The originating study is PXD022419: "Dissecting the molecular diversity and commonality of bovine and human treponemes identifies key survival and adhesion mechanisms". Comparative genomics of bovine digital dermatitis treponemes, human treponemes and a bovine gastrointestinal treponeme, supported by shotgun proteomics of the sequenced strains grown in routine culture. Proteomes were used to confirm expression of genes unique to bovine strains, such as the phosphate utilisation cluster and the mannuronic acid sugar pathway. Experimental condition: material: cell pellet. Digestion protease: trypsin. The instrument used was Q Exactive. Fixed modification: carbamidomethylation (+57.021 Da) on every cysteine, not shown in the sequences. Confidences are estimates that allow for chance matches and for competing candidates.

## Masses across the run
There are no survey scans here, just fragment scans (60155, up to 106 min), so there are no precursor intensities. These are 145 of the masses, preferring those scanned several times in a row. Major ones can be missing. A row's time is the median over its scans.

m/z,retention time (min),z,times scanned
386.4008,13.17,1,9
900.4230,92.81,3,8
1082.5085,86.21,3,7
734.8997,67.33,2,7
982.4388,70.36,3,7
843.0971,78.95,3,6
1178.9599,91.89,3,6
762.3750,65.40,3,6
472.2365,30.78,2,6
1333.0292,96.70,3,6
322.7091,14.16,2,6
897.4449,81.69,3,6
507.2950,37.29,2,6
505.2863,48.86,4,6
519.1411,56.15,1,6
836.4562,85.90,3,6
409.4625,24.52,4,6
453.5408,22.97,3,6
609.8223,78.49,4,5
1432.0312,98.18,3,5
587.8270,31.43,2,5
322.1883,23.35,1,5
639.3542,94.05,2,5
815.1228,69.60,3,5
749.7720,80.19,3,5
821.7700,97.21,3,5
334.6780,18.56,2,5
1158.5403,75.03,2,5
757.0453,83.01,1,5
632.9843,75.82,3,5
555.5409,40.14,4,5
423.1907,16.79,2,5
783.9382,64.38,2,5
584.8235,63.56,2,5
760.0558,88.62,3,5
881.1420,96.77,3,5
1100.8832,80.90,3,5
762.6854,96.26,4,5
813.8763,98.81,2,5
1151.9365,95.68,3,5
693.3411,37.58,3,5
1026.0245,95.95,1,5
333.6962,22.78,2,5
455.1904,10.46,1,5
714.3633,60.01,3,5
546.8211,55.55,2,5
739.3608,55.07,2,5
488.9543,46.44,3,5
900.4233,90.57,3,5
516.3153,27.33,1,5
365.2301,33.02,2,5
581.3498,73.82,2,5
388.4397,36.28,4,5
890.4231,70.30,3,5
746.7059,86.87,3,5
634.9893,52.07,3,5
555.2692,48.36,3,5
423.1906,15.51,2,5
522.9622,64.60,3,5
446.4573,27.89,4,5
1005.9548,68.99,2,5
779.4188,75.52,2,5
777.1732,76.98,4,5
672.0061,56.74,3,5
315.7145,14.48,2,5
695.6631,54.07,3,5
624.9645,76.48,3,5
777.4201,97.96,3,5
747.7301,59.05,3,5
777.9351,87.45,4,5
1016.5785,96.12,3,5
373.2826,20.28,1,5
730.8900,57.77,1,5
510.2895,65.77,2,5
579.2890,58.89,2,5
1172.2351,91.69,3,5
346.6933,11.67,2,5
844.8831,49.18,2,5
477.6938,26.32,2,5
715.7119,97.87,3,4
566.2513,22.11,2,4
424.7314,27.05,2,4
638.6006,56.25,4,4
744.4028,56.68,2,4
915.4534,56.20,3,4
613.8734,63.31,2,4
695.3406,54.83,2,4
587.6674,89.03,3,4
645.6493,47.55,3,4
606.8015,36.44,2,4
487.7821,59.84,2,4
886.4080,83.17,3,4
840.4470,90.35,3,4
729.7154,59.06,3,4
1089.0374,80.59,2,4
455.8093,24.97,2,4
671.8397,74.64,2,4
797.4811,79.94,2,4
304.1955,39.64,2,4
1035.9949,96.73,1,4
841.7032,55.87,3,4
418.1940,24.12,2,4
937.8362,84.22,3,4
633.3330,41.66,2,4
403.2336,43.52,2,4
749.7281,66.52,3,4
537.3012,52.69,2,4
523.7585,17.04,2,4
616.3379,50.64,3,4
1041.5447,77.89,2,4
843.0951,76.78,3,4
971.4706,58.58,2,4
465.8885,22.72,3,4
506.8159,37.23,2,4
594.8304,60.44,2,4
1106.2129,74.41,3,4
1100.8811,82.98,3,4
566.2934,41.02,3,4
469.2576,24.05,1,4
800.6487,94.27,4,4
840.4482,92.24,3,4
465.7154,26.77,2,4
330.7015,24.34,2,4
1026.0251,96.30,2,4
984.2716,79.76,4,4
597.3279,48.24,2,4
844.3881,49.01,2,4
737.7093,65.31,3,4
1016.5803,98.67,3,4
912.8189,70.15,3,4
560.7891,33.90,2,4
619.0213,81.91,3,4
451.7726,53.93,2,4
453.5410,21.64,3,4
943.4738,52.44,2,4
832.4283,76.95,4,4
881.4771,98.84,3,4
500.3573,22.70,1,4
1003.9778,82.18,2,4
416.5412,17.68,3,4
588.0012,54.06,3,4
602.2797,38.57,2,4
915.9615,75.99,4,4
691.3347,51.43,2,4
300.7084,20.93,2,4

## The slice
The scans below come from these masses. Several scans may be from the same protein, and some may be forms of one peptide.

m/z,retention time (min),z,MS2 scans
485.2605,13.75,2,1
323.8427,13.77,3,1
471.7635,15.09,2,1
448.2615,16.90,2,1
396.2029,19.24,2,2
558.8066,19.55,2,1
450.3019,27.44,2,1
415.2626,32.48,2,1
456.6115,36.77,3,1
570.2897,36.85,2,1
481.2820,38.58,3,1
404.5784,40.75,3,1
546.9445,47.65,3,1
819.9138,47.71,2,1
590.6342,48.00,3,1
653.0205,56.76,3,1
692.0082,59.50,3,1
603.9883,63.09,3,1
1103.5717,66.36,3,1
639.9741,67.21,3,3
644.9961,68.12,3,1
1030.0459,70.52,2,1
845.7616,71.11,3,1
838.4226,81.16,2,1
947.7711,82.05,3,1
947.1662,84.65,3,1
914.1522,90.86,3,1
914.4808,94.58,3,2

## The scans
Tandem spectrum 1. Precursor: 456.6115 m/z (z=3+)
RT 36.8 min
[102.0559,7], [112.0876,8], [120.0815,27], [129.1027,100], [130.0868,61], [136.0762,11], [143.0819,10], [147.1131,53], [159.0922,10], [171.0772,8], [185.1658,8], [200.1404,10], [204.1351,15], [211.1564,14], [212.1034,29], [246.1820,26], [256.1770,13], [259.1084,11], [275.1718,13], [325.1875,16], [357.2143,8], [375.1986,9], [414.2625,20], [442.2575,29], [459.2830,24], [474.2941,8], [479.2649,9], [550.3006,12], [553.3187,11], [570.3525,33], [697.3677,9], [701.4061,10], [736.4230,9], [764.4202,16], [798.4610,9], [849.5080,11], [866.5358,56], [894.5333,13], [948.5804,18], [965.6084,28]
Marked peaks:
| m/z | ion |
|---|---|
| 102.0559 | immonium E |
| 112.0876 | immonium R-NH3 |
| 129.1027 | y1-H2O |
| 130.0868 | y1-NH3 |
| 147.1131 | y1 |
| 159.0922 | immonium W |
| 212.1034 | int(PN) |
| 246.1820 | y2 |
| 256.1770 | b2 |
| 325.1875 | int(PNL) |
| 357.2143 | y3-H2O |
| 414.2625 | a3 |
| 442.2575 | b3 |
| 474.2941 | y4 |
| 570.3525 | b4 |
| 764.4202 | b6-NH3 |
| 866.5358 | a7 |
| 894.5333 | b7 |
Candidates:
  RVWKPNLVEVK (0.99)
Protein: Large ribosomal subunit protein bL28 (rpmB, A0A0B7GY43, Treponema phagedenis)
Likely interfering peptide: NTFAGFAGK (2+), giving y2 204.1351, y3 275.1718, y5 479.2649, y6 550.3006, y7 697.3677

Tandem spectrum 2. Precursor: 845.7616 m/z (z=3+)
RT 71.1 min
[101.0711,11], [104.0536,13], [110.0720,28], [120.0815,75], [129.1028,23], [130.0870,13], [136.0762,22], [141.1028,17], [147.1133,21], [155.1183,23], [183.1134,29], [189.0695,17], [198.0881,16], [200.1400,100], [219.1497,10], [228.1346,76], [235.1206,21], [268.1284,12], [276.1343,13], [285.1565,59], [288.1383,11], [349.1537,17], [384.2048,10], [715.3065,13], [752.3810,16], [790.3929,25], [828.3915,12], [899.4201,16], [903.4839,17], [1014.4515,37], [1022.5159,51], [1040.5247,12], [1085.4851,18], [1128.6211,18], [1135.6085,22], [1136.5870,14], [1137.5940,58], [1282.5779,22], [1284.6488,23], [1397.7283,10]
Marked peaks:
| m/z | ion |
|---|---|
| 101.0711 | immonium Q |
| 104.0536 | immonium M |
| 110.0720 | immonium H |
| 120.0815 | immonium F |
| 129.1028 | y1-H2O |
| 130.0870 | y1-NH3 |
| 136.0762 | immonium Y |
| 147.1133 | y1 |
| 189.0695 | int(GM) |
| 200.1400 | a2 |
| 228.1346 | b2 |
| 235.1206 | int(PH) |
| 268.1284 | b3-NH3 |
| 276.1343 | int(FQ) |
| 285.1565 | b3 |
| 288.1383 | int(GMV) |
| 349.1537 | int(NYA) |
| 790.3929 | b7 |
| 903.4839 | y8 |
| 1022.5159 | y9-H2O |
| 1137.5940 | y10 |
| 1284.6488 | y11 |
| 1397.7283 | y12 |
Candidates:
  NIGMVFQNYAIFPHLSVEDNVK (0.90)
Protein: ABC transporter ATP-binding protein (FUT82_08715, A0AAE6M7N5, Treponema phagedenis)
Likely interfering peptide: FVHDESLADANTVIGNVTEDFIK (3+), giving b3 384.2048, b6 715.3065, y6 752.3810, b7 828.3915, b9 1014.4515, b10 1085.4851, y10 1135.6085

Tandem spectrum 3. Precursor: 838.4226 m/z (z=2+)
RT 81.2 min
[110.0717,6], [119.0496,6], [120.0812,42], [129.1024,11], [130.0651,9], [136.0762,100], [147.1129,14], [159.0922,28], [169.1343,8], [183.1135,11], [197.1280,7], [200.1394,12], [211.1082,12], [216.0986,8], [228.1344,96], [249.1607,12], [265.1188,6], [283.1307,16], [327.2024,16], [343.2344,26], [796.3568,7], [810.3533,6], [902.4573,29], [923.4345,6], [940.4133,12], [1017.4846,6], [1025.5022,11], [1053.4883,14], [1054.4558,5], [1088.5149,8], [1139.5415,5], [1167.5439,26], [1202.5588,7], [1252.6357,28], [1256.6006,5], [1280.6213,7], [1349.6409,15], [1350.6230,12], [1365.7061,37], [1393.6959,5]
Marked peaks:
| m/z | ion |
|---|---|
| 120.0812 | immonium F |
| 136.0762 | immonium Y |
| 200.1394 | a2 |
| 211.1082 | b2-NH3 |
| 228.1344 | b2 |
| 265.1188 | y2-H2O |
| 283.1307 | y2 |
| 327.2024 | b3 |
| 796.3568 | b7 |
| 940.4133 | b9 |
| 1017.4846 | y9 |
| 1025.5022 | a10 |
| 1053.4883 | b10 |
| 1088.5149 | y10 |
| 1139.5415 | a11 |
| 1167.5439 | b11 |
| 1202.5588 | y11 |
| 1252.6357 | a12 |
| 1280.6213 | b12 |
| 1349.6409 | y12 |
| 1365.7061 | a13 |
| 1393.6959 | b13 |
Candidates:
  INVFNADGSINLLYT + a sodium ion in place of a proton (+21.982 Da) (site open) (0.90)
Protein: ABC transporter ATP-binding protein (FUT82_08715, A0AAE6M7N5, Treponema phagedenis)

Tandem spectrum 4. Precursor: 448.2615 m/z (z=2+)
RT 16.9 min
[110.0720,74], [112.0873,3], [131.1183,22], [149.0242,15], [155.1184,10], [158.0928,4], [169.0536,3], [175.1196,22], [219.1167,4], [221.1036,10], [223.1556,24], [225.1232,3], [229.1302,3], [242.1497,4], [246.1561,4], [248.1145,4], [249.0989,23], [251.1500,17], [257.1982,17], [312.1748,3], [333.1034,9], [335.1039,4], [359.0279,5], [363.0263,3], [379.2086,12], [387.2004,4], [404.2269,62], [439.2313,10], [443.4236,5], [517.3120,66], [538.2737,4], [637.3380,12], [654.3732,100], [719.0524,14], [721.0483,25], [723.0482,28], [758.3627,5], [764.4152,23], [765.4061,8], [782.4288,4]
Marked peaks:
| m/z | ion |
|---|---|
| 110.0720 | immonium H |
| 112.0873 | immonium R-NH3 |
| 158.0928 | y1-NH3 |
| 175.1196 | y1 |
| 223.1556 | int(HL-CO) |
| 225.1232 | b2-NH3 |
| 229.1302 | y2-NH3 |
| 242.1497 | b2 |
| 246.1561 | y2 |
| 251.1500 | int(HL) |
| 379.2086 | b3 |
| 387.2004 | y4-NH3 |
| 404.2269 | y4 |
| 517.3120 | y5 |
| 637.3380 | y6-NH3 |
| 654.3732 | y6 |
| 764.4152 | y7-H2O |
| 765.4061 | y7-NH3 |
| 782.4288 | y7 |
Candidates:
  IQHLGTAR (0.99)
Protein: ABC transporter ATP-binding protein (FUT82_08715, A0AAE6M7N5, Treponema phagedenis)

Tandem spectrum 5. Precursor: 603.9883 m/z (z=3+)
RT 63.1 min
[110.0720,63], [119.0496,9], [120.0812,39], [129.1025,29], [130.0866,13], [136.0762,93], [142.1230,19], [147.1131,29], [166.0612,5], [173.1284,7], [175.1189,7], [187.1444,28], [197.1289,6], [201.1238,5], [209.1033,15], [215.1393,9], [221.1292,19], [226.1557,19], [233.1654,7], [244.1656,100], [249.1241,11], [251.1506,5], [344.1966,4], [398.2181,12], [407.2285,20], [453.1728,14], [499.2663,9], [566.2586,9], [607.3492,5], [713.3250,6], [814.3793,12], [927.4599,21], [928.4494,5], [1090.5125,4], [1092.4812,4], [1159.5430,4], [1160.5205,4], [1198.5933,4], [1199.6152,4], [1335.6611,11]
Marked peaks:
| m/z | ion |
|---|---|
| 110.0720 | immonium H |
| 120.0812 | immonium F |
| 129.1025 | y1-H2O |
| 130.0866 | y1-NH3 |
| 136.0762 | immonium Y |
| 147.1131 | y1 |
| 173.1284 | int(SL-CO) |
| 187.1444 | a2 |
| 197.1289 | b2-H2O |
| 201.1238 | int(SL) |
| 209.1033 | int(HA) |
| 215.1393 | b2 |
| 221.1292 | int(TF-CO) |
| 226.1557 | y2-H2O |
| 244.1656 | y2 |
| 249.1241 | int(TF) |
| 251.1506 | int(IH) |
| 344.1966 | b3-H2O |
| 398.2181 | int(FIH) |
| 407.2285 | y3 |
| 453.1728 | int(HAED) |
| 499.2663 | int(TFIH) |
| 607.3492 | y5 |
| 927.4599 | b8 |
| 1198.5933 | y10 |
| 1335.6611 | y11 |
Candidates:
  ITFIHAEDLYSLYPK (0.99)
Protein: Aspartate--ammonia ligase (asnA, A0A0B7GVR0, Treponema phagedenis)

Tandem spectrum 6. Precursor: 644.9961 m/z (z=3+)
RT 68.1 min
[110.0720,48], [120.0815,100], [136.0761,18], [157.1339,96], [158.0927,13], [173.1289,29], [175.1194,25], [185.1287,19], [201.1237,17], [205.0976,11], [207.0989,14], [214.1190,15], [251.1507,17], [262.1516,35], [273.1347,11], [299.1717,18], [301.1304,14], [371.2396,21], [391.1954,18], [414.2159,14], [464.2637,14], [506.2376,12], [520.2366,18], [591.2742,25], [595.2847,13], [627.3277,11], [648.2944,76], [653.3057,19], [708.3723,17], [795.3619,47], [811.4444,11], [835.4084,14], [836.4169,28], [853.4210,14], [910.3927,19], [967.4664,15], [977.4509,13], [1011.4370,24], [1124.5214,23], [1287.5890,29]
Marked peaks:
| m/z | ion |
|---|---|
| 120.0815 | immonium F |
| 136.0761 | immonium Y |
| 158.0927 | y1-NH3 |
| 175.1194 | y1 |
| 506.2376 | b4 |
| 595.2847 | y4 |
| 653.3057 | b5 |
| 708.3723 | y5 |
| 835.4084 | b7-H2O |
| 853.4210 | b7 |
| 967.4664 | y7 |
Candidates:
  RADYFLSLMQIEQYR (0.99)
Protein: ABC transporter ATP-binding protein (FUT82_08715, A0AAE6M7N5, Treponema phagedenis)
Likely interfering peptide: AINVLHYLTDFGAEESR (3+), giving b2 185.1287, y2 262.1516, b3 299.1717, y3 391.1954, y4 520.2366, y5 591.2742, y6 648.2944, y7 795.3619, b7 811.4444, y8 910.3927, y9 1011.4370, y10 1124.5214, y11 1287.5890

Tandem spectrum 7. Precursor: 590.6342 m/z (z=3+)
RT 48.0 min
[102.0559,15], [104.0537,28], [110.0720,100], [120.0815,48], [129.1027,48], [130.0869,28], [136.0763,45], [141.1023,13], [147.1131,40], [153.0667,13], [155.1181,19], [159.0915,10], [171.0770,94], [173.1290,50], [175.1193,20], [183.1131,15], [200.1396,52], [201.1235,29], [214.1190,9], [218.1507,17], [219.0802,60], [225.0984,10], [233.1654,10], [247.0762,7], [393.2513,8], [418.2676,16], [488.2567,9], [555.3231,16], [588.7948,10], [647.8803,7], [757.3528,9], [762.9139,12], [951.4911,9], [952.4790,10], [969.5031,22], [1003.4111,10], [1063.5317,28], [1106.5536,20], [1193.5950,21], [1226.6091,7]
Marked peaks:
| m/z | ion |
|---|---|
| 102.0559 | immonium E |
| 104.0537 | immonium M |
| 110.0720 | immonium H |
| 129.1027 | y1-H2O |
| 130.0869 | y1-NH3 |
| 147.1131 | y1 |
| 200.1396 | y2-H2O |
| 201.1235 | y2-NH3 |
| 218.1507 | y2 |
| 219.0802 | a2 |
| 247.0762 | b2 |
| 418.2676 | y4 |
| 555.3231 | y5 |
| 647.8803 | y11 2+ |
| 1003.4111 | b8 |
Candidates:
  DMNDERLEIVHSLAK (0.99)
Protein: Aspartate--ammonia ligase (asnA, A0A0B7GVR0, Treponema phagedenis)

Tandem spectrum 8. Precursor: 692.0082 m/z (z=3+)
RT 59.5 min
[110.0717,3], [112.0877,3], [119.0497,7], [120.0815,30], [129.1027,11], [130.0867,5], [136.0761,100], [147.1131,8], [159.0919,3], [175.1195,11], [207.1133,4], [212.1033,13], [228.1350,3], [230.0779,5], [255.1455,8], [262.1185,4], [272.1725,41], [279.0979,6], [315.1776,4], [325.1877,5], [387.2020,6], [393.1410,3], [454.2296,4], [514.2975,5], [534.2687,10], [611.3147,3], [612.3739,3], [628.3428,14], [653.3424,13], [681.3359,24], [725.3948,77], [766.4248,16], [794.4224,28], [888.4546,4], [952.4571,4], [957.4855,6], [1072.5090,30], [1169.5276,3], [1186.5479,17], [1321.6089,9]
Marked peaks:
| m/z | ion |
|---|---|
| 112.0877 | immonium R-NH3 |
| 120.0815 | immonium F |
| 136.0761 | immonium Y |
| 175.1195 | y1 |
| 212.1033 | int(PN) |
| 228.1350 | int(NL) |
| 230.0779 | int(DN) |
| 255.1455 | y2-NH3 |
| 272.1725 | y2 |
| 279.0979 | int(YD) |
| 325.1877 | int(PNL) |
| 387.2020 | b3 |
| 393.1410 | int(YDN) |
| 454.2296 | int(PNLE) |
| 514.2975 | y4 |
| 534.2687 | b4 |
| 611.3147 | y5-NH3 |
| 628.3428 | y5 |
| 653.3424 | a5 |
| 681.3359 | b5 |
| 725.3948 | y6 |
| 766.4248 | a6 |
| 794.4224 | b6 |
| 888.4546 | y7 |
| 957.4855 | b7 |
| 1072.5090 | b8 |
| 1169.5276 | b9-NH3 |
| 1186.5479 | b9 |
Candidates:
  RTEFFLYDNYPNLEPR (0.99)
Protein: Aspartate--ammonia ligase (asnA, A0A0B7GVR0, Treponema phagedenis)

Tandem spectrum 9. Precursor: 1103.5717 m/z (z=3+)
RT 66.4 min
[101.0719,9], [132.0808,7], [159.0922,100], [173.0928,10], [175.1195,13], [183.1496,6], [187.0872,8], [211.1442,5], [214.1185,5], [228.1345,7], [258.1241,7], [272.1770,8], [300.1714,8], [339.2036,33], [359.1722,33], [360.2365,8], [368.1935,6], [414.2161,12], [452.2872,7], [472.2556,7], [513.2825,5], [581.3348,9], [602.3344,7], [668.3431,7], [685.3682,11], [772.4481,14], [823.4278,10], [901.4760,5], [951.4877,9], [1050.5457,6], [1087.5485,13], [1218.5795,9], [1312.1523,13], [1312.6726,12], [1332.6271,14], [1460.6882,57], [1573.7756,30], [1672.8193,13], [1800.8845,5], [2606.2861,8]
Marked peaks: none made
Candidates: none found
Part of the spectrum fits: TAWLNVPLQLENQQVIGANMGEEGINQGKR (3+), giving b2 173.0928, y1 175.1195, b3 359.1722, y3 360.2365, b4 472.2556, y5 602.3344, b6 685.3682, y10 1087.5485, y12 1332.6271, y14 1460.6882, y15 1573.7756

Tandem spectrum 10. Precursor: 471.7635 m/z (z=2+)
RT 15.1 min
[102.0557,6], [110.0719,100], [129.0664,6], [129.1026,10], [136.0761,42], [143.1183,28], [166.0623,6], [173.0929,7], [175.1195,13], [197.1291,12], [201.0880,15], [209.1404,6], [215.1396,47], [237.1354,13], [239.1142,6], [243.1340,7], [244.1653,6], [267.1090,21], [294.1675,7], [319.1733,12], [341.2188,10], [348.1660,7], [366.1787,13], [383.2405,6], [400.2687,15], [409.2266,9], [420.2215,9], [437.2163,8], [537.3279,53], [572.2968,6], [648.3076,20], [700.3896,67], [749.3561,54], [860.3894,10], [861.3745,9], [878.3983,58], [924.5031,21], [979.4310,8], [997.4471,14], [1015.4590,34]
Marked peaks:
| m/z | ion |
|---|---|
| 102.0557 | a1 |
| 110.0719 | immonium H |
| 129.1026 | y1-H2O |
| 136.0761 | immonium Y |
| 215.1396 | a2 |
| 243.1340 | b2 |
| 244.1653 | y2 |
| 294.1675 | int(HR) |
| 383.2405 | y3-NH3 |
| 400.2687 | y3 |
| 537.3279 | y4 |
| 700.3896 | y5 |
Candidates:
  EIYHRPK (0.95)
Protein: ABC transporter ATP-binding protein (FUT82_08715, A0AAE6M7N5, Treponema phagedenis)
Likely interfering peptide: VAEVHETGGNTGSR (3+), giving y1 175.1195, y3 319.1733, y4 420.2215, y7 648.3076, y8 749.3561, y9 878.3983, y10 1015.4590

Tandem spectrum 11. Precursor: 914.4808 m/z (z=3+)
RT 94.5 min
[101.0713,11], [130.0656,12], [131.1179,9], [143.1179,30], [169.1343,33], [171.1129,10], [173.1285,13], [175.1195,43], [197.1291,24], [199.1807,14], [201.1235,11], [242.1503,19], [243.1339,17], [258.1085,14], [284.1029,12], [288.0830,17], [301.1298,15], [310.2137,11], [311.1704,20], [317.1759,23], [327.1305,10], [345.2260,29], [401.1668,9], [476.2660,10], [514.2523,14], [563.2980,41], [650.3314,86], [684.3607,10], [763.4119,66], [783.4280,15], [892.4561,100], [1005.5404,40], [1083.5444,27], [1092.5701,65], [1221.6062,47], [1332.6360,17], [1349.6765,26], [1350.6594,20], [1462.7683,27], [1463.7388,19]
Marked peaks:
| m/z | ion |
|---|---|
| 101.0713 | immonium Q |
| 143.1179 | a2 |
| 169.1343 | int(PV-CO) |
| 171.1129 | b2 |
| 173.1285 | int(SL-CO) |
| 175.1195 | y1 |
| 197.1291 | int(PV) |
| 201.1235 | int(SL) |
| 242.1503 | int(LQ) |
| 243.1339 | int(LE) |
| 258.1085 | int(QE) |
| 288.0830 | int(N(deam)GD) |
| 301.1298 | int(WN) |
| 310.2137 | int(PVL) |
| 311.1704 | int(NPV) |
| 345.2260 | y3 |
| 401.1668 | int(LN(deam)GD) |
| 476.2660 | y4 |
| 563.2980 | y5 |
| 650.3314 | y6 |
| 684.3607 | b7 |
| 763.4119 | y7 |
| 783.4280 | b8 |
| 892.4561 | y8 |
| 1005.5404 | y9 |
| 1083.5444 | b10 |
| 1092.5701 | y10 |
| 1221.6062 | y11 |
| 1332.6360 | y12-NH3 |
| 1349.6765 | y12 |
| 1462.7683 | y13 |
Candidates:
  GLN(deam)GDLLVWNPVLQESLELSSMGIR (0.90)
Protein: Aspartate--ammonia ligase (asnA, A0A0B7GVR0, Treponema phagedenis)

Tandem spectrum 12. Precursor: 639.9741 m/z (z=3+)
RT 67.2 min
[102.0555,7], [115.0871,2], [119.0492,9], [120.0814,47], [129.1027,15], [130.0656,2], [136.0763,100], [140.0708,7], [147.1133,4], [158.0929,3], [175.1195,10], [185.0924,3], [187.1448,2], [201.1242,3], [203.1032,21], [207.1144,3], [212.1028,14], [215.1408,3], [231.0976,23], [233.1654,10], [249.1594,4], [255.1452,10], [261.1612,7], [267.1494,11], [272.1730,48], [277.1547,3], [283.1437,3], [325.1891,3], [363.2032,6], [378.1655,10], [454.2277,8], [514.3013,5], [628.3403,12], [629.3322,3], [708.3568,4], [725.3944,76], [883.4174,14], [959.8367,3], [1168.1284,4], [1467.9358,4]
Relative to scan 8, the neutral mass is about 156.10 Da lighter. Shared peaks include that scan's y1, y2, y4, y5 and y6. Moved by the same mass: scan 8's b3 to 231.0976 (b2 here), b4 to 378.1655 (b3 here).
Marked peaks:
| m/z | ion |
|---|---|
| 102.0555 | immonium E |
| 120.0814 | immonium F |
| 136.0763 | immonium Y |
| 158.0929 | y1-NH3 |
| 175.1195 | y1 |
| 203.1032 | a2 |
| 212.1028 | int(PN) |
| 231.0976 | b2 |
| 233.1654 | int(FL-CO) |
| 249.1594 | int(LY-CO) |
| 255.1452 | y2-NH3 |
| 261.1612 | int(FL) |
| 272.1730 | y2 |
| 277.1547 | int(LY) |
| 325.1891 | int(PNL) |
| 363.2032 | y6 2+ |
| 378.1655 | b3 |
| 454.2277 | int(PNLE) |
| 514.3013 | y4 |
| 628.3403 | y5 |
| 708.3568 | y6-NH3 |
| 725.3944 | y6 |
Candidates:
  TEFFLYDNYPNLEPR (0.99)
Protein: Aspartate--ammonia ligase (asnA, A0A0B7GVR0, Treponema phagedenis)

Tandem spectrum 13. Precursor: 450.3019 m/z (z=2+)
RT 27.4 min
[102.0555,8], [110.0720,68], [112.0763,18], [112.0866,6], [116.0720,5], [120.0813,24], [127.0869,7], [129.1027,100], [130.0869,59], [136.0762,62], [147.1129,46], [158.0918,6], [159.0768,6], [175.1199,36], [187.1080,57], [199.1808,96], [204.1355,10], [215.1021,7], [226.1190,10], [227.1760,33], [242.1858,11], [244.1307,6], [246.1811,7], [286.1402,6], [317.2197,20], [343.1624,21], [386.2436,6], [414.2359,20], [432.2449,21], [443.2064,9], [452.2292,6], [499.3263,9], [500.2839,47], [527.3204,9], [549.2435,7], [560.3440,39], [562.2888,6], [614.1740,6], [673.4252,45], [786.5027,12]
Marked peaks:
| m/z | ion |
|---|---|
| 129.1027 | y1-H2O |
| 130.0869 | y1-NH3 |
| 147.1129 | y1 |
| 199.1808 | a2 |
| 227.1760 | b2 |
| 242.1858 | int(IK) |
| 244.1307 | int(KD) |
| 246.1811 | y2 |
| 286.1402 | int(DAV) |
| 317.2197 | y3 |
| 414.2359 | y4-H2O |
| 432.2449 | y4 |
| 560.3440 | y5 |
| 673.4252 | y6 |
| 786.5027 | y7 |
Candidates:
  ILIKDAVK (0.99)
Protein: ABC transporter ATP-binding protein (FUT82_08715, A0AAE6M7N5, Treponema phagedenis)

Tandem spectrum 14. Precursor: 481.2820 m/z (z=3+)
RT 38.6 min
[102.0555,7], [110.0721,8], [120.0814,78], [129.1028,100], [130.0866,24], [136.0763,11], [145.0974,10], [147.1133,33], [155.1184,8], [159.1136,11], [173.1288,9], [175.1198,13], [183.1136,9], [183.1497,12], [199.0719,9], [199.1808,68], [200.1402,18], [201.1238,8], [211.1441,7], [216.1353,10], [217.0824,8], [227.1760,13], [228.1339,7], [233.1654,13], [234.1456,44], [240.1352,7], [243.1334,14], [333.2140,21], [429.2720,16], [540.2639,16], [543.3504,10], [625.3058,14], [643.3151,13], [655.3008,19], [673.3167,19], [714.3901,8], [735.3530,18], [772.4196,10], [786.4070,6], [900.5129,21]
Marked peaks:
| m/z | ion |
|---|---|
| 102.0555 | immonium E |
| 129.1028 | y1-H2O |
| 130.0866 | y1-NH3 |
| 147.1133 | y1 |
| 199.1808 | a2 |
| 216.1353 | y2-H2O |
| 227.1760 | b2 |
| 234.1456 | y2 |
| 333.2140 | y3 |
| 429.2720 | y4-NH3 |
| 543.3504 | y5 |
| 772.4196 | y7 |
| 900.5129 | y8 |
Candidates:
  LLESVKDNPIVSK (0.99)
Protein: Phosphohydrolase (FUT82_05020, A0AAE6IUC8, Treponema phagedenis)

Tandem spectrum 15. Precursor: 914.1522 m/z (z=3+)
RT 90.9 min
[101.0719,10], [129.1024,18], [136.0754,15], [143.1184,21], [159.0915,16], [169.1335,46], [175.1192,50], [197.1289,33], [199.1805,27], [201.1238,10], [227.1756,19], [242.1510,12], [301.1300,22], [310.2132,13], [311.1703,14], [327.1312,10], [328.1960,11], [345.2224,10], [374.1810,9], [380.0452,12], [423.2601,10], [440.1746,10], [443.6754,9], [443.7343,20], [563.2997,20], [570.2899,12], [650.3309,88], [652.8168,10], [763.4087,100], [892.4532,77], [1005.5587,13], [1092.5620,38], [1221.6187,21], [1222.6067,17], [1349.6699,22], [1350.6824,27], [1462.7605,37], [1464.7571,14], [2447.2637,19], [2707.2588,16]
Relative to scan 11, this peptide measures about 0.99 Da lighter. Recurring here: scan 11's y6, y7, y8, y9, y10, y11, y12 and y13.
Marked peaks:
| m/z | ion |
|---|---|
| 101.0719 | immonium Q |
| 143.1184 | a2 |
| 159.0915 | immonium W |
| 169.1335 | int(PV-CO) |
| 175.1192 | y1 |
| 197.1289 | int(PV) |
| 199.1805 | int(LL-CO) |
| 201.1238 | int(SL) |
| 227.1756 | int(LL) |
| 242.1510 | int(LQ) |
| 301.1300 | int(WN) |
| 310.2132 | int(PVL) |
| 311.1703 | int(NPV) |
| 328.1960 | y3-NH3 |
| 345.2224 | y3 |
| 440.1746 | b5-NH3 |
| 563.2997 | y5 |
| 570.2899 | b6 |
| 650.3309 | y6 |
| 763.4087 | y7 |
| 892.4532 | y8 |
| 1005.5587 | y9 |
| 1092.5620 | y10 |
| 1221.6187 | y11 |
| 1349.6699 | y12 |
| 1350.6824 | y12 isotope |
| 1462.7605 | y13 |
Candidates:
  GLNGDLLVWNPVLQESLELSSMGIR (0.99)
Protein: Aspartate--ammonia ligase (asnA, A0A0B7GVR0, Treponema phagedenis)

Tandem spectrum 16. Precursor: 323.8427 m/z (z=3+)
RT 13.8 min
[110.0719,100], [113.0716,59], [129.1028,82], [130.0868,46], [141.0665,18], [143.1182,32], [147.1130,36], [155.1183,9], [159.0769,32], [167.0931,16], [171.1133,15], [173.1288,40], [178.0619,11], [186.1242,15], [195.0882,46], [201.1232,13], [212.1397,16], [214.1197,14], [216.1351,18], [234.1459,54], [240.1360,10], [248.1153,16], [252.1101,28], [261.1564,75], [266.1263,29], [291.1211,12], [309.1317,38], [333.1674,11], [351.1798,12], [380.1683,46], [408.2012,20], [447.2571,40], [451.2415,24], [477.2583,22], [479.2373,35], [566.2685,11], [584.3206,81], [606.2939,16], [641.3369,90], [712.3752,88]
Marked peaks:
| m/z | ion |
|---|---|
| 110.0719 | immonium H |
| 129.1028 | y1-H2O |
| 130.0868 | y1-NH3 |
| 141.0665 | b2-H2O |
| 143.1182 | int(VA-CO) |
| 147.1130 | y1 |
| 159.0769 | b2 |
| 167.0931 | int(GH-CO) |
| 171.1133 | int(VA) |
| 173.1288 | int(TV-CO) |
| 186.1242 | int(NV-CO) |
| 195.0882 | int(GH) |
| 201.1232 | int(TV) |
| 214.1197 | int(NV) |
| 216.1351 | y2-H2O |
| 234.1459 | y2 |
| 240.1360 | b3-H2O |
| 252.1101 | int(HN) |
| 266.1263 | int(AGH) |
| 309.1317 | int(GHN) |
| 351.1798 | int(HNV) |
| 380.1683 | int(AGHN) |
| 408.2012 | int(GHNV) |
| 447.2571 | y4 |
| 584.3206 | y5 |
| 641.3369 | y6 |
| 712.3752 | y7 |
Candidates:
  GTVAGHNVSK (0.99)
Protein: Large ribosomal subunit protein bL28 (rpmB, A0A0B7GY43, Treponema phagedenis)

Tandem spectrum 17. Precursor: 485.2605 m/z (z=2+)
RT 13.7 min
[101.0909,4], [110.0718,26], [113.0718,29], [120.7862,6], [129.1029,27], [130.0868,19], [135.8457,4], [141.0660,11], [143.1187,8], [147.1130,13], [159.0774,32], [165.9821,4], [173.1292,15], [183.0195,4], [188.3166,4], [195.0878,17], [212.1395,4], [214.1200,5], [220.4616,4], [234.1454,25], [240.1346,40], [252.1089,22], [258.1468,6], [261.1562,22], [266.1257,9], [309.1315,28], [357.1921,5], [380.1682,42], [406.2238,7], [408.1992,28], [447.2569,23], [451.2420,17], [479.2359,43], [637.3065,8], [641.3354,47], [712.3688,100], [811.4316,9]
Same neutral mass as scan 16, in a different charge state and at about the same time. Shared peaks include scan 16's b2, y1, y2, y4, y6 and y7.
Marked peaks:
| m/z | ion |
|---|---|
| 110.0718 | immonium H |
| 129.1029 | y1-H2O |
| 130.0868 | y1-NH3 |
| 141.0660 | b2-H2O |
| 147.1130 | y1 |
| 159.0774 | b2 |
| 195.0878 | int(GH) |
| 214.1200 | int(NV) |
| 234.1454 | y2 |
| 240.1346 | b3-H2O |
| 252.1089 | int(HN) |
| 258.1468 | b3 |
| 266.1257 | int(AGH) |
| 309.1315 | int(GHN) |
| 380.1682 | int(AGHN) |
| 406.2238 | y8 2+ |
| 408.1992 | int(GHNV) |
| 447.2569 | y4 |
| 637.3065 | b7 |
| 641.3354 | y6 |
| 712.3688 | y7 |
| 811.4316 | y8 |
Candidates:
  GTVAGHNVSK (0.99)
Protein: Large ribosomal subunit protein bL28 (rpmB, A0A0B7GY43, Treponema phagedenis)

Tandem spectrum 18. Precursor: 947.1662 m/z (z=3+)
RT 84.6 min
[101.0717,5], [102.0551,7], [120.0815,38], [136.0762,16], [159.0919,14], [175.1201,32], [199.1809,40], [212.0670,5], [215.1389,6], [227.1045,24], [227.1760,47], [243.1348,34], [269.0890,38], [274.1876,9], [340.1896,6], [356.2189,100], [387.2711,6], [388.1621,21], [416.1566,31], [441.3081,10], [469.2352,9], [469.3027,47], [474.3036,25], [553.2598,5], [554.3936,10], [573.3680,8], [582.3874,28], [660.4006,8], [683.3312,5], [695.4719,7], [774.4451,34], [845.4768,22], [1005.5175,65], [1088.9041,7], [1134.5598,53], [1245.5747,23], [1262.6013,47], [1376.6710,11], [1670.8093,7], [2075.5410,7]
Marked peaks:
| m/z | ion |
|---|---|
| 101.0717 | immonium Q |
| 102.0551 | immonium E |
| 175.1201 | y1 |
| 199.1809 | a2 |
| 215.1389 | int(LE-CO) |
| 227.1045 | int(PE) |
| 227.1760 | b2 |
| 243.1348 | int(LE) |
| 274.1876 | y2 |
| 340.1896 | int(PEI) |
| 356.2189 | b3 |
| 387.2711 | y3 |
| 441.3081 | a4 |
| 469.3027 | b4 |
| 474.3036 | y4 |
| 554.3936 | a5 |
| 573.3680 | y5 |
| 582.3874 | b5 |
| 660.4006 | y6 |
| 695.4719 | b6 |
| 774.4451 | y7 |
| 845.4768 | y8 |
| 1005.5175 | y9 |
| 1134.5598 | y10 |
Candidates:
  LLEILIDDPEIEALQECANSVSIVR (0.99)
Protein: Phosphohydrolase (FUT82_05020, A0AAE6IUC8, Treponema phagedenis)

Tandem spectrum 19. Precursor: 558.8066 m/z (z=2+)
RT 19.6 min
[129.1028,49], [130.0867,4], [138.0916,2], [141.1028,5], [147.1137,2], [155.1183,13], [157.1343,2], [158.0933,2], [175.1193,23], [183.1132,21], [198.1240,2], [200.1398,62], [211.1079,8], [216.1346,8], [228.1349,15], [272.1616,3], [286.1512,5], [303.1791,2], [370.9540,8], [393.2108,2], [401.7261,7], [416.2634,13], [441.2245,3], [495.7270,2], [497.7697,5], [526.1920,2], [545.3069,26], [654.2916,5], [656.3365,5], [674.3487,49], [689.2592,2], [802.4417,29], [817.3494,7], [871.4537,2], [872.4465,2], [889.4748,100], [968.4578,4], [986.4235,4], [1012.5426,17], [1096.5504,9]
Marked peaks:
| m/z | ion |
|---|---|
| 158.0933 | y1-NH3 |
| 175.1193 | y1 |
| 198.1240 | int(SK-H2O) |
| 200.1398 | a2 |
| 211.1079 | b2-NH3 |
| 216.1346 | int(SK) |
| 228.1349 | b2 |
| 286.1512 | y2-NH3 |
| 303.1791 | y2 |
| 393.2108 | y6-NH3 2+ |
| 401.7261 | y6 2+ |
| 416.2634 | y3 |
| 545.3069 | y4 |
| 656.3365 | y5-H2O |
| 674.3487 | y5 |
| 802.4417 | y6 |
| 872.4465 | y7-NH3 |
| 889.4748 | y7 |
Candidates:
  NLSKEEIQR (0.99)
Protein: ABC transporter ATP-binding protein (FUT82_08715, A0AAE6M7N5, Treponema phagedenis)

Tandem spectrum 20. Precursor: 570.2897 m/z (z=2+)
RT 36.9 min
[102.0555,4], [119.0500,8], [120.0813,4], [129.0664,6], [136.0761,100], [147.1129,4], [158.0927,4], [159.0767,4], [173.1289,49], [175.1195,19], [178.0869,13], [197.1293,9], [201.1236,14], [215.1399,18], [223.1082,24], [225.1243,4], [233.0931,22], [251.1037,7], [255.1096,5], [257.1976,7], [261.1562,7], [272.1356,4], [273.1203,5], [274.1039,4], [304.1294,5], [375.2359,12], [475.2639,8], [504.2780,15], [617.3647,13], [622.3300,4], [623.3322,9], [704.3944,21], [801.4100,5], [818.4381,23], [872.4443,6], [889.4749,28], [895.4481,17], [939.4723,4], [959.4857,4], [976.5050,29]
Marked peaks:
| m/z | ion |
|---|---|
| 102.0555 | immonium E |
| 136.0761 | immonium Y |
| 158.0927 | y1-NH3 |
| 159.0767 | int(SA) |
| 173.1289 | int(SI-CO) |
| 175.1195 | y1 |
| 201.1236 | int(SI) |
| 223.1082 | a2 |
| 233.0931 | b2-H2O |
| 251.1037 | b2 |
| 255.1096 | int(SAN-H2O) |
| 273.1203 | int(SAN) |
| 304.1294 | b3-H2O |
| 375.2359 | y3 |
| 504.2780 | y4 |
| 617.3647 | y5 |
| 704.3944 | y6 |
| 801.4100 | y7-NH3 |
| 818.4381 | y7 |
| 872.4443 | y8-NH3 |
| 889.4749 | y8 |
| 959.4857 | y9-NH3 |
| 976.5050 | y9 |
Candidates:
  YSANSIESIR (0.99)
Protein: Phosphohydrolase (FUT82_05020, A0AAE6IUC8, Treponema phagedenis)

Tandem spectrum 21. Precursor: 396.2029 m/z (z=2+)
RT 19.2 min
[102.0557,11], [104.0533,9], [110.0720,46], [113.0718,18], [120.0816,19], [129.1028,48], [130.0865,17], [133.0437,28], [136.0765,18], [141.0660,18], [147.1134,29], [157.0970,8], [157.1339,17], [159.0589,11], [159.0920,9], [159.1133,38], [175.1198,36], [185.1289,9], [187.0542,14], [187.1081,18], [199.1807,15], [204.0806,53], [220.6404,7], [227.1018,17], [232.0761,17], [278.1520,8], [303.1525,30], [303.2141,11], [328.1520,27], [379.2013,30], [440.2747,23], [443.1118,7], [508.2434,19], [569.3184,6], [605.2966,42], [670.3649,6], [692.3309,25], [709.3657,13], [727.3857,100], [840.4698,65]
Marked peaks:
| m/z | ion |
|---|---|
| 102.0557 | immonium E |
| 104.0533 | immonium M |
| 129.1028 | y1-H2O |
| 130.0865 | y1-NH3 |
| 147.1134 | y1 |
| 159.1133 | a2 |
| 187.1081 | b2 |
| 278.1520 | y2 |
| 303.1525 | y5 2+ |
| 328.1520 | int(PET) |
| 379.2013 | y3 |
| 508.2434 | y4 |
| 605.2966 | y5 |
| 692.3309 | y6 |
Candidates:
  VSPETMK (0.99)
Protein: Aspartate--ammonia ligase (asnA, A0A0B7GVR0, Treponema phagedenis)
Likely interfering peptide: CAILGTEHKR (3+), giving y1 175.1198, b2 232.0761, y2 303.2141, y3 440.2747, y4 569.3184, y5 670.3649, y6 727.3857, y7 840.4698

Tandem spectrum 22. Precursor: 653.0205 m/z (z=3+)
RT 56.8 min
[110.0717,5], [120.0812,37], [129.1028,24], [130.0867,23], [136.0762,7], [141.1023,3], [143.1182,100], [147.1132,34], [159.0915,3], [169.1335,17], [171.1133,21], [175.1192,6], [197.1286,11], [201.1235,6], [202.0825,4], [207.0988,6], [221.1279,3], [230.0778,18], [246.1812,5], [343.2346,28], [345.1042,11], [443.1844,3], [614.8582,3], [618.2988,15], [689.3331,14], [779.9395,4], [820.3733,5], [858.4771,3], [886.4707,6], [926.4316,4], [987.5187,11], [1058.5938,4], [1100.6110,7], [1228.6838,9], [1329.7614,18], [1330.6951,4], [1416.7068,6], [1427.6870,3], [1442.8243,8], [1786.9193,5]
Marked peaks:
| m/z | ion |
|---|---|
| 120.0812 | immonium F |
| 129.1028 | y1-H2O |
| 130.0867 | y1-NH3 |
| 143.1182 | a2 |
| 147.1132 | y1 |
| 169.1335 | int(PV-CO) |
| 171.1133 | b2 |
| 197.1286 | int(PV) |
| 202.0825 | int(ND-CO) |
| 230.0778 | int(ND) |
| 246.1812 | y2 |
| 343.2346 | y3 |
| 345.1042 | int(NDD) |
| 614.8582 | y11 2+ |
| 1058.5938 | y9 |
| 1228.6838 | y11 |
| 1329.7614 | y12 |
| 1442.8243 | y13 |
| 1786.9193 | y16 |
Candidates:
  GLNDDLTGIERPVSFPVK (0.90)
Protein: Aspartate--ammonia ligase (asnA, A0A0B7GVR0, Treponema phagedenis)

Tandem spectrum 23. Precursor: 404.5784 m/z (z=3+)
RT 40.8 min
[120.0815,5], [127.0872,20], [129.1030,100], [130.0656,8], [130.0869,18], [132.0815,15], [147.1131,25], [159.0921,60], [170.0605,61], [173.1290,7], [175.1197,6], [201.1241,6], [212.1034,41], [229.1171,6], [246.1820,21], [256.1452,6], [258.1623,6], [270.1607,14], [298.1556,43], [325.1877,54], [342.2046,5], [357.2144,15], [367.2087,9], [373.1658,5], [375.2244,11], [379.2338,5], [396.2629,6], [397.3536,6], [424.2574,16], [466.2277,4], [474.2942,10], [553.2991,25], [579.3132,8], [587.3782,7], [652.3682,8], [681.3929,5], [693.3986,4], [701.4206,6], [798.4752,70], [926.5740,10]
Relative to scan 1, the neutral mass is about 156.10 Da lighter. Recurring here: that scan's y1, y2 and y4.
Marked peaks:
| m/z | ion |
|---|---|
| 129.1030 | y1-H2O |
| 130.0869 | y1-NH3 |
| 147.1131 | y1 |
| 159.0921 | immonium W |
| 246.1820 | y2 |
| 258.1623 | a2 |
| 325.1877 | int(PNL) |
| 342.2046 | int(LVE) |
| 357.2144 | y3-H2O |
| 375.2244 | y3 |
| 424.2574 | int(PNLV) |
| 474.2942 | y4 |
| 553.2991 | int(PNLVE) |
| 587.3782 | y5 |
| 652.3682 | int(PNLVEV) |
| 701.4206 | y6 |
| 798.4752 | y7 |
| 926.5740 | y8 |
Candidates:
  VWKPNLVEVK (0.99)
Protein: Large ribosomal subunit protein bL28 (rpmB, A0A0B7GY43, Treponema phagedenis)

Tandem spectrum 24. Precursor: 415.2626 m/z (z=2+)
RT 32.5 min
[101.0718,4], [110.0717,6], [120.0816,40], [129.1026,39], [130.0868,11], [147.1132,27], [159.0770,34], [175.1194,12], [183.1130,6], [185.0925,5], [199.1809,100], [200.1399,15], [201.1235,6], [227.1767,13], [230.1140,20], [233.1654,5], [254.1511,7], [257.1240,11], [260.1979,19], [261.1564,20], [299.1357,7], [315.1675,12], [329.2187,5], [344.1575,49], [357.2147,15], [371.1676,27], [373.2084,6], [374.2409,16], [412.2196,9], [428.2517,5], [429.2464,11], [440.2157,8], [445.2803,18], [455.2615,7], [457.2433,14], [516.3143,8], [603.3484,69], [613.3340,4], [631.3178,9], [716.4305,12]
Marked peaks:
| m/z | ion |
|---|---|
| 129.1026 | y1-H2O |
| 130.0868 | y1-NH3 |
| 147.1132 | y1 |
| 159.0770 | int(SA) |
| 183.1130 | int(LS-H2O) |
| 199.1809 | a2 |
| 201.1235 | int(LS) |
| 227.1767 | b2 |
| 230.1140 | int(SAA) |
| 257.1240 | int(AAN) |
| 260.1979 | y2 |
| 344.1575 | int(SAAN) |
| 357.2147 | y3-NH3 |
| 374.2409 | y3 |
| 428.2517 | y4-NH3 |
| 445.2803 | y4 |
| 516.3143 | y5 |
| 603.3484 | y6 |
| 716.4305 | y7 |
Candidates:
  LLSAANIK (0.99)
Protein: Phosphohydrolase (FUT82_05020, A0AAE6IUC8, Treponema phagedenis)

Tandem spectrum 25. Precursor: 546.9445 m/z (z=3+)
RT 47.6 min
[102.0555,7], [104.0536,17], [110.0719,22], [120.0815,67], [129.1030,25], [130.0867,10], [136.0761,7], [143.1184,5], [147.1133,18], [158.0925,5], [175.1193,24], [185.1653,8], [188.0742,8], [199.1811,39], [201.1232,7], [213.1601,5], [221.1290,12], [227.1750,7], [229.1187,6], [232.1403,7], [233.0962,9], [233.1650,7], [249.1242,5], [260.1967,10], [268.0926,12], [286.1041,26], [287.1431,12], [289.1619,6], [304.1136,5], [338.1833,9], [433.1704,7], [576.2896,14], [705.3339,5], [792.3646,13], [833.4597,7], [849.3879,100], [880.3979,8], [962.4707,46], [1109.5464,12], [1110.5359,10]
Marked peaks:
| m/z | ion |
|---|---|
| 102.0555 | immonium E |
| 110.0719 | immonium H |
| 120.0815 | immonium F |
| 136.0761 | immonium Y |
| 158.0925 | y1-NH3 |
| 175.1193 | y1 |
| 199.1811 | a2 |
| 201.1232 | int(LD-CO) |
| 221.1290 | int(TF-CO) |
| 227.1750 | b2 |
| 229.1187 | int(LD) |
| 249.1242 | int(TF) |
| 286.1041 | int(DST-H2O) |
| 304.1136 | int(DST) |
| 338.1833 | y2 |
| 576.2896 | y4 |
| 705.3339 | y5 |
| 792.3646 | y6 |
| 849.3879 | y7 |
| 962.4707 | y8 |
| 1109.5464 | y9 |
Candidates:
  ILDSTFLGSETHYR (0.99)
Protein: ABC transporter ATP-binding protein (FUT82_08715, A0AAE6M7N5, Treponema phagedenis)

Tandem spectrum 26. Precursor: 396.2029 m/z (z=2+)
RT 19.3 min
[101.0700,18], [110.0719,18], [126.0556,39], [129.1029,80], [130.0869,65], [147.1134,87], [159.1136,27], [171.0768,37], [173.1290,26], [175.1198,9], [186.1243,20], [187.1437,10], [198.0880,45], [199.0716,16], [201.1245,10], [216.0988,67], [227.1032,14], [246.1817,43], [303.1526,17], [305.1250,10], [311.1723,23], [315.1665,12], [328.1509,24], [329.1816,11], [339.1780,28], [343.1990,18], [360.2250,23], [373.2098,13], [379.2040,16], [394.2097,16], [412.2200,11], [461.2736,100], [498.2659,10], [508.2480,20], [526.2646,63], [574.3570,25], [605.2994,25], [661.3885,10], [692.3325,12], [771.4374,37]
Same precursor as scan 21 and at about the same time. Shared peaks include that scan's y1, y3, y4, y5, y5 2+ and y6.
Marked peaks:
| m/z | ion |
|---|---|
| 129.1029 | y1-H2O |
| 130.0869 | y1-NH3 |
| 147.1134 | y1 |
| 159.1136 | a2 |
| 303.1526 | y5 2+ |
| 328.1509 | int(PET) |
| 379.2040 | y3 |
| 508.2480 | y4 |
| 605.2994 | y5 |
| 692.3325 | y6 |
Candidates:
  VSPETMK (0.99)
Protein: Aspartate--ammonia ligase (asnA, A0A0B7GVR0, Treponema phagedenis)
Likely interfering peptide: QSLTNVK (2+), giving b2 216.0988, y2 246.1817, b3 329.1816, y3 360.2250, y4 461.2736, y5 574.3570, y6 661.3885

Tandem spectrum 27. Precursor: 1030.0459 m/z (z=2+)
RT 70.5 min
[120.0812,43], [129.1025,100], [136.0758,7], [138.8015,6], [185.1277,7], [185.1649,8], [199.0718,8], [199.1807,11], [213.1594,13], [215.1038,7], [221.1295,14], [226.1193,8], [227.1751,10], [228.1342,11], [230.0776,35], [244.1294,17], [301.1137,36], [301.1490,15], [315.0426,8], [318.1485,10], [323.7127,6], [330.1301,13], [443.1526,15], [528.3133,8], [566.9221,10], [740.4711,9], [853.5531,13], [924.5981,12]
Marked peaks:
| m/z | ion |
|---|---|
| 120.0812 | immonium F |
| 226.1193 | b2-H2O |
| 244.1294 | b2 |
| 528.3133 | y9 2+ |
| 740.4711 | y6 |
| 924.5981 | y8 |
Candidates:
  KDHELFSM(ox)MLALPIIER (0.40)
  KDHELFSMM(ox)LALPIIER (0.25)
  other (0.35)
Protein: Phosphohydrolase (FUT82_05020, A0AAE6IUC8, Treponema phagedenis), if the peptide is right

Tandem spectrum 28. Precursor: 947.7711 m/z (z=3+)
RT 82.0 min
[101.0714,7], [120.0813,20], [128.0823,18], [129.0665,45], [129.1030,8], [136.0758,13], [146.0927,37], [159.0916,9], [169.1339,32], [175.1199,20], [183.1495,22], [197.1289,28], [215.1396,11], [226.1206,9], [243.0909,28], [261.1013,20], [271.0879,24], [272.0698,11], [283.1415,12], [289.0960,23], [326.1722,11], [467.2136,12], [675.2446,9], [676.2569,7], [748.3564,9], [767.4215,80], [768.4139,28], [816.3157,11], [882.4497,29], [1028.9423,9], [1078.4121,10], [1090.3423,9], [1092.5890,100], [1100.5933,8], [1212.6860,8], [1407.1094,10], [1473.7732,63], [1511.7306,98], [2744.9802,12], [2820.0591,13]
Marked peaks: none made
Candidates: unidentified

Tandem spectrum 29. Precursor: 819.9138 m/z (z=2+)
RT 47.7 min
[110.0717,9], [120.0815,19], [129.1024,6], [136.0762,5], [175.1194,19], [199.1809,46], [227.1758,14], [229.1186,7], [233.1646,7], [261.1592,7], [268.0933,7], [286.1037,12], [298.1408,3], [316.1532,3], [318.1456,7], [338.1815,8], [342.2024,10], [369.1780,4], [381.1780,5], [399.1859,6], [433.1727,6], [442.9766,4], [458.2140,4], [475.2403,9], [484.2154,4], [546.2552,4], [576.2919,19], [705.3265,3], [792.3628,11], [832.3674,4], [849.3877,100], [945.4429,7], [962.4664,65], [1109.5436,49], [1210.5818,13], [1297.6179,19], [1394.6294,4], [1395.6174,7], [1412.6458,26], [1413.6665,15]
The same neutral mass as scan 25, in a different charge state and at about the same time. Recurring here: scan 25's y1, y2, y4, y5, y6, y7, y8 and y9.
Marked peaks:
| m/z | ion |
|---|---|
| 110.0717 | immonium H |
| 120.0815 | immonium F |
| 136.0762 | immonium Y |
| 175.1194 | y1 |
| 199.1809 | a2 |
| 227.1758 | b2 |
| 229.1186 | int(LD) |
| 233.1646 | int(FL-CO) |
| 261.1592 | int(FL) |
| 298.1408 | int(LDS-H2O) |
| 316.1532 | int(LDS) |
| 338.1815 | y2 |
| 342.2024 | b3 |
| 458.2140 | y3-NH3 |
| 475.2403 | y3 |
| 576.2919 | y4 |
| 705.3265 | y5 |
| 792.3628 | y6 |
| 832.3674 | y7-NH3 |
| 849.3877 | y7 |
| 945.4429 | y8-NH3 |
| 962.4664 | y8 |
| 1109.5436 | y9 |
| 1210.5818 | y10 |
| 1297.6179 | y11 |
| 1394.6294 | y12-H2O |
| 1395.6174 | y12-NH3 |
| 1412.6458 | y12 |
Candidates:
  ILDSTFLGSETHYR (0.99)
Protein: ABC transporter ATP-binding protein (FUT82_08715, A0AAE6M7N5, Treponema phagedenis)

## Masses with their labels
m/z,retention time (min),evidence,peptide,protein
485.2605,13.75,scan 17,GTVAGHNVSK,rpmB
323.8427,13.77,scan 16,GTVAGHNVSK,rpmB
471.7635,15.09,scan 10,EIYHRPK,ABC transporter ATP-binding protein (A0AAE6M7N5)
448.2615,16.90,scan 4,IQHLGTAR,ABC transporter ATP-binding protein (A0AAE6M7N5)
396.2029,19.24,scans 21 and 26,VSPETMK,asnA
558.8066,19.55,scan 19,NLSKEEIQR,ABC transporter ATP-binding protein (A0AAE6M7N5)
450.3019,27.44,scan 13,ILIKDAVK,ABC transporter ATP-binding protein (A0AAE6M7N5)
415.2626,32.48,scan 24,LLSAANIK,Phosphohydrolase (A0AAE6IUC8)
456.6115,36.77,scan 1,RVWKPNLVEVK,rpmB
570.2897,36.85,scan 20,YSANSIESIR,Phosphohydrolase (A0AAE6IUC8)
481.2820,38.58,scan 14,LLESVKDNPIVSK,Phosphohydrolase (A0AAE6IUC8)
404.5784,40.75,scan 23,VWKPNLVEVK,rpmB
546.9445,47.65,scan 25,ILDSTFLGSETHYR,ABC transporter ATP-binding protein (A0AAE6M7N5)
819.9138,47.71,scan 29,ILDSTFLGSETHYR,ABC transporter ATP-binding protein (A0AAE6M7N5)
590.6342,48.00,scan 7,DMNDERLEIVHSLAK,asnA
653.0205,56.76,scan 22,GLNDDLTGIERPVSFPVK,asnA
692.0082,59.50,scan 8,RTEFFLYDNYPNLEPR,asnA
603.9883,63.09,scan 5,ITFIHAEDLYSLYPK,asnA
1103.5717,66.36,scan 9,unknown,-
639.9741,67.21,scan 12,TEFFLYDNYPNLEPR,asnA
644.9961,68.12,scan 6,RADYFLSLMQIEQYR,ABC transporter ATP-binding protein (A0AAE6M7N5)
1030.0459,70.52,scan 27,KDHELFSM(ox)MLALPIIER (only a guess),"Phosphohydrolase (A0AAE6IUC8), if the peptide is right"
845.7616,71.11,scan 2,NIGMVFQNYAIFPHLSVEDNVK,ABC transporter ATP-binding protein (A0AAE6M7N5)
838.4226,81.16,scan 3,INVFNADGSINLLYT + a sodium ion in place of a proton (+21.982 Da) (site open),ABC transporter ATP-binding protein (A0AAE6M7N5)
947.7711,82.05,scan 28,unknown,-
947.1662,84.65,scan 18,LLEILIDDPEIEALQECANSVSIVR,Phosphohydrolase (A0AAE6IUC8)
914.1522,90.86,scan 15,GLNGDLLVWNPVLQESLELSSMGIR,asnA
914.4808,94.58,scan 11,GLN(deam)GDLLVWNPVLQESLELSSMGIR,asnA

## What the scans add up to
- Scans 1, 16, 17 and 23: 3 peptides of Large ribosomal subunit protein bL28 (rpmB, A0A0B7GY43, Treponema phagedenis). These scans cover residues 11-20 and 27-37 of its 63 residues.
- Scans 2, 3, 4, 6, 10, 13, 19, 25 and 29: 8 peptides of ABC transporter ATP-binding protein (FUT82_08715, A0AAE6M7N5, Treponema phagedenis). These scans cover residues 4-11, 76-97, 104-127, 212-226, 286-299 and 334-348 of its 348 residues.
- Scans 5, 7, 8, 11, 12, 15, 21, 22 and 26: 7 peptides of Aspartate--ammonia ligase (asnA, A0A0B7GVR0, Treponema phagedenis). These scans cover residues 54-86, 156-171, 176-190 and 242-273 of its 345 residues.
- Scans 14, 18, 20 and 24: 4 peptides of Phosphohydrolase (FUT82_05020, A0AAE6IUC8, Treponema phagedenis). These scans cover residues 13-50, 74-81 and 203-212 of its 268 residues. Scan 27 may belong here too.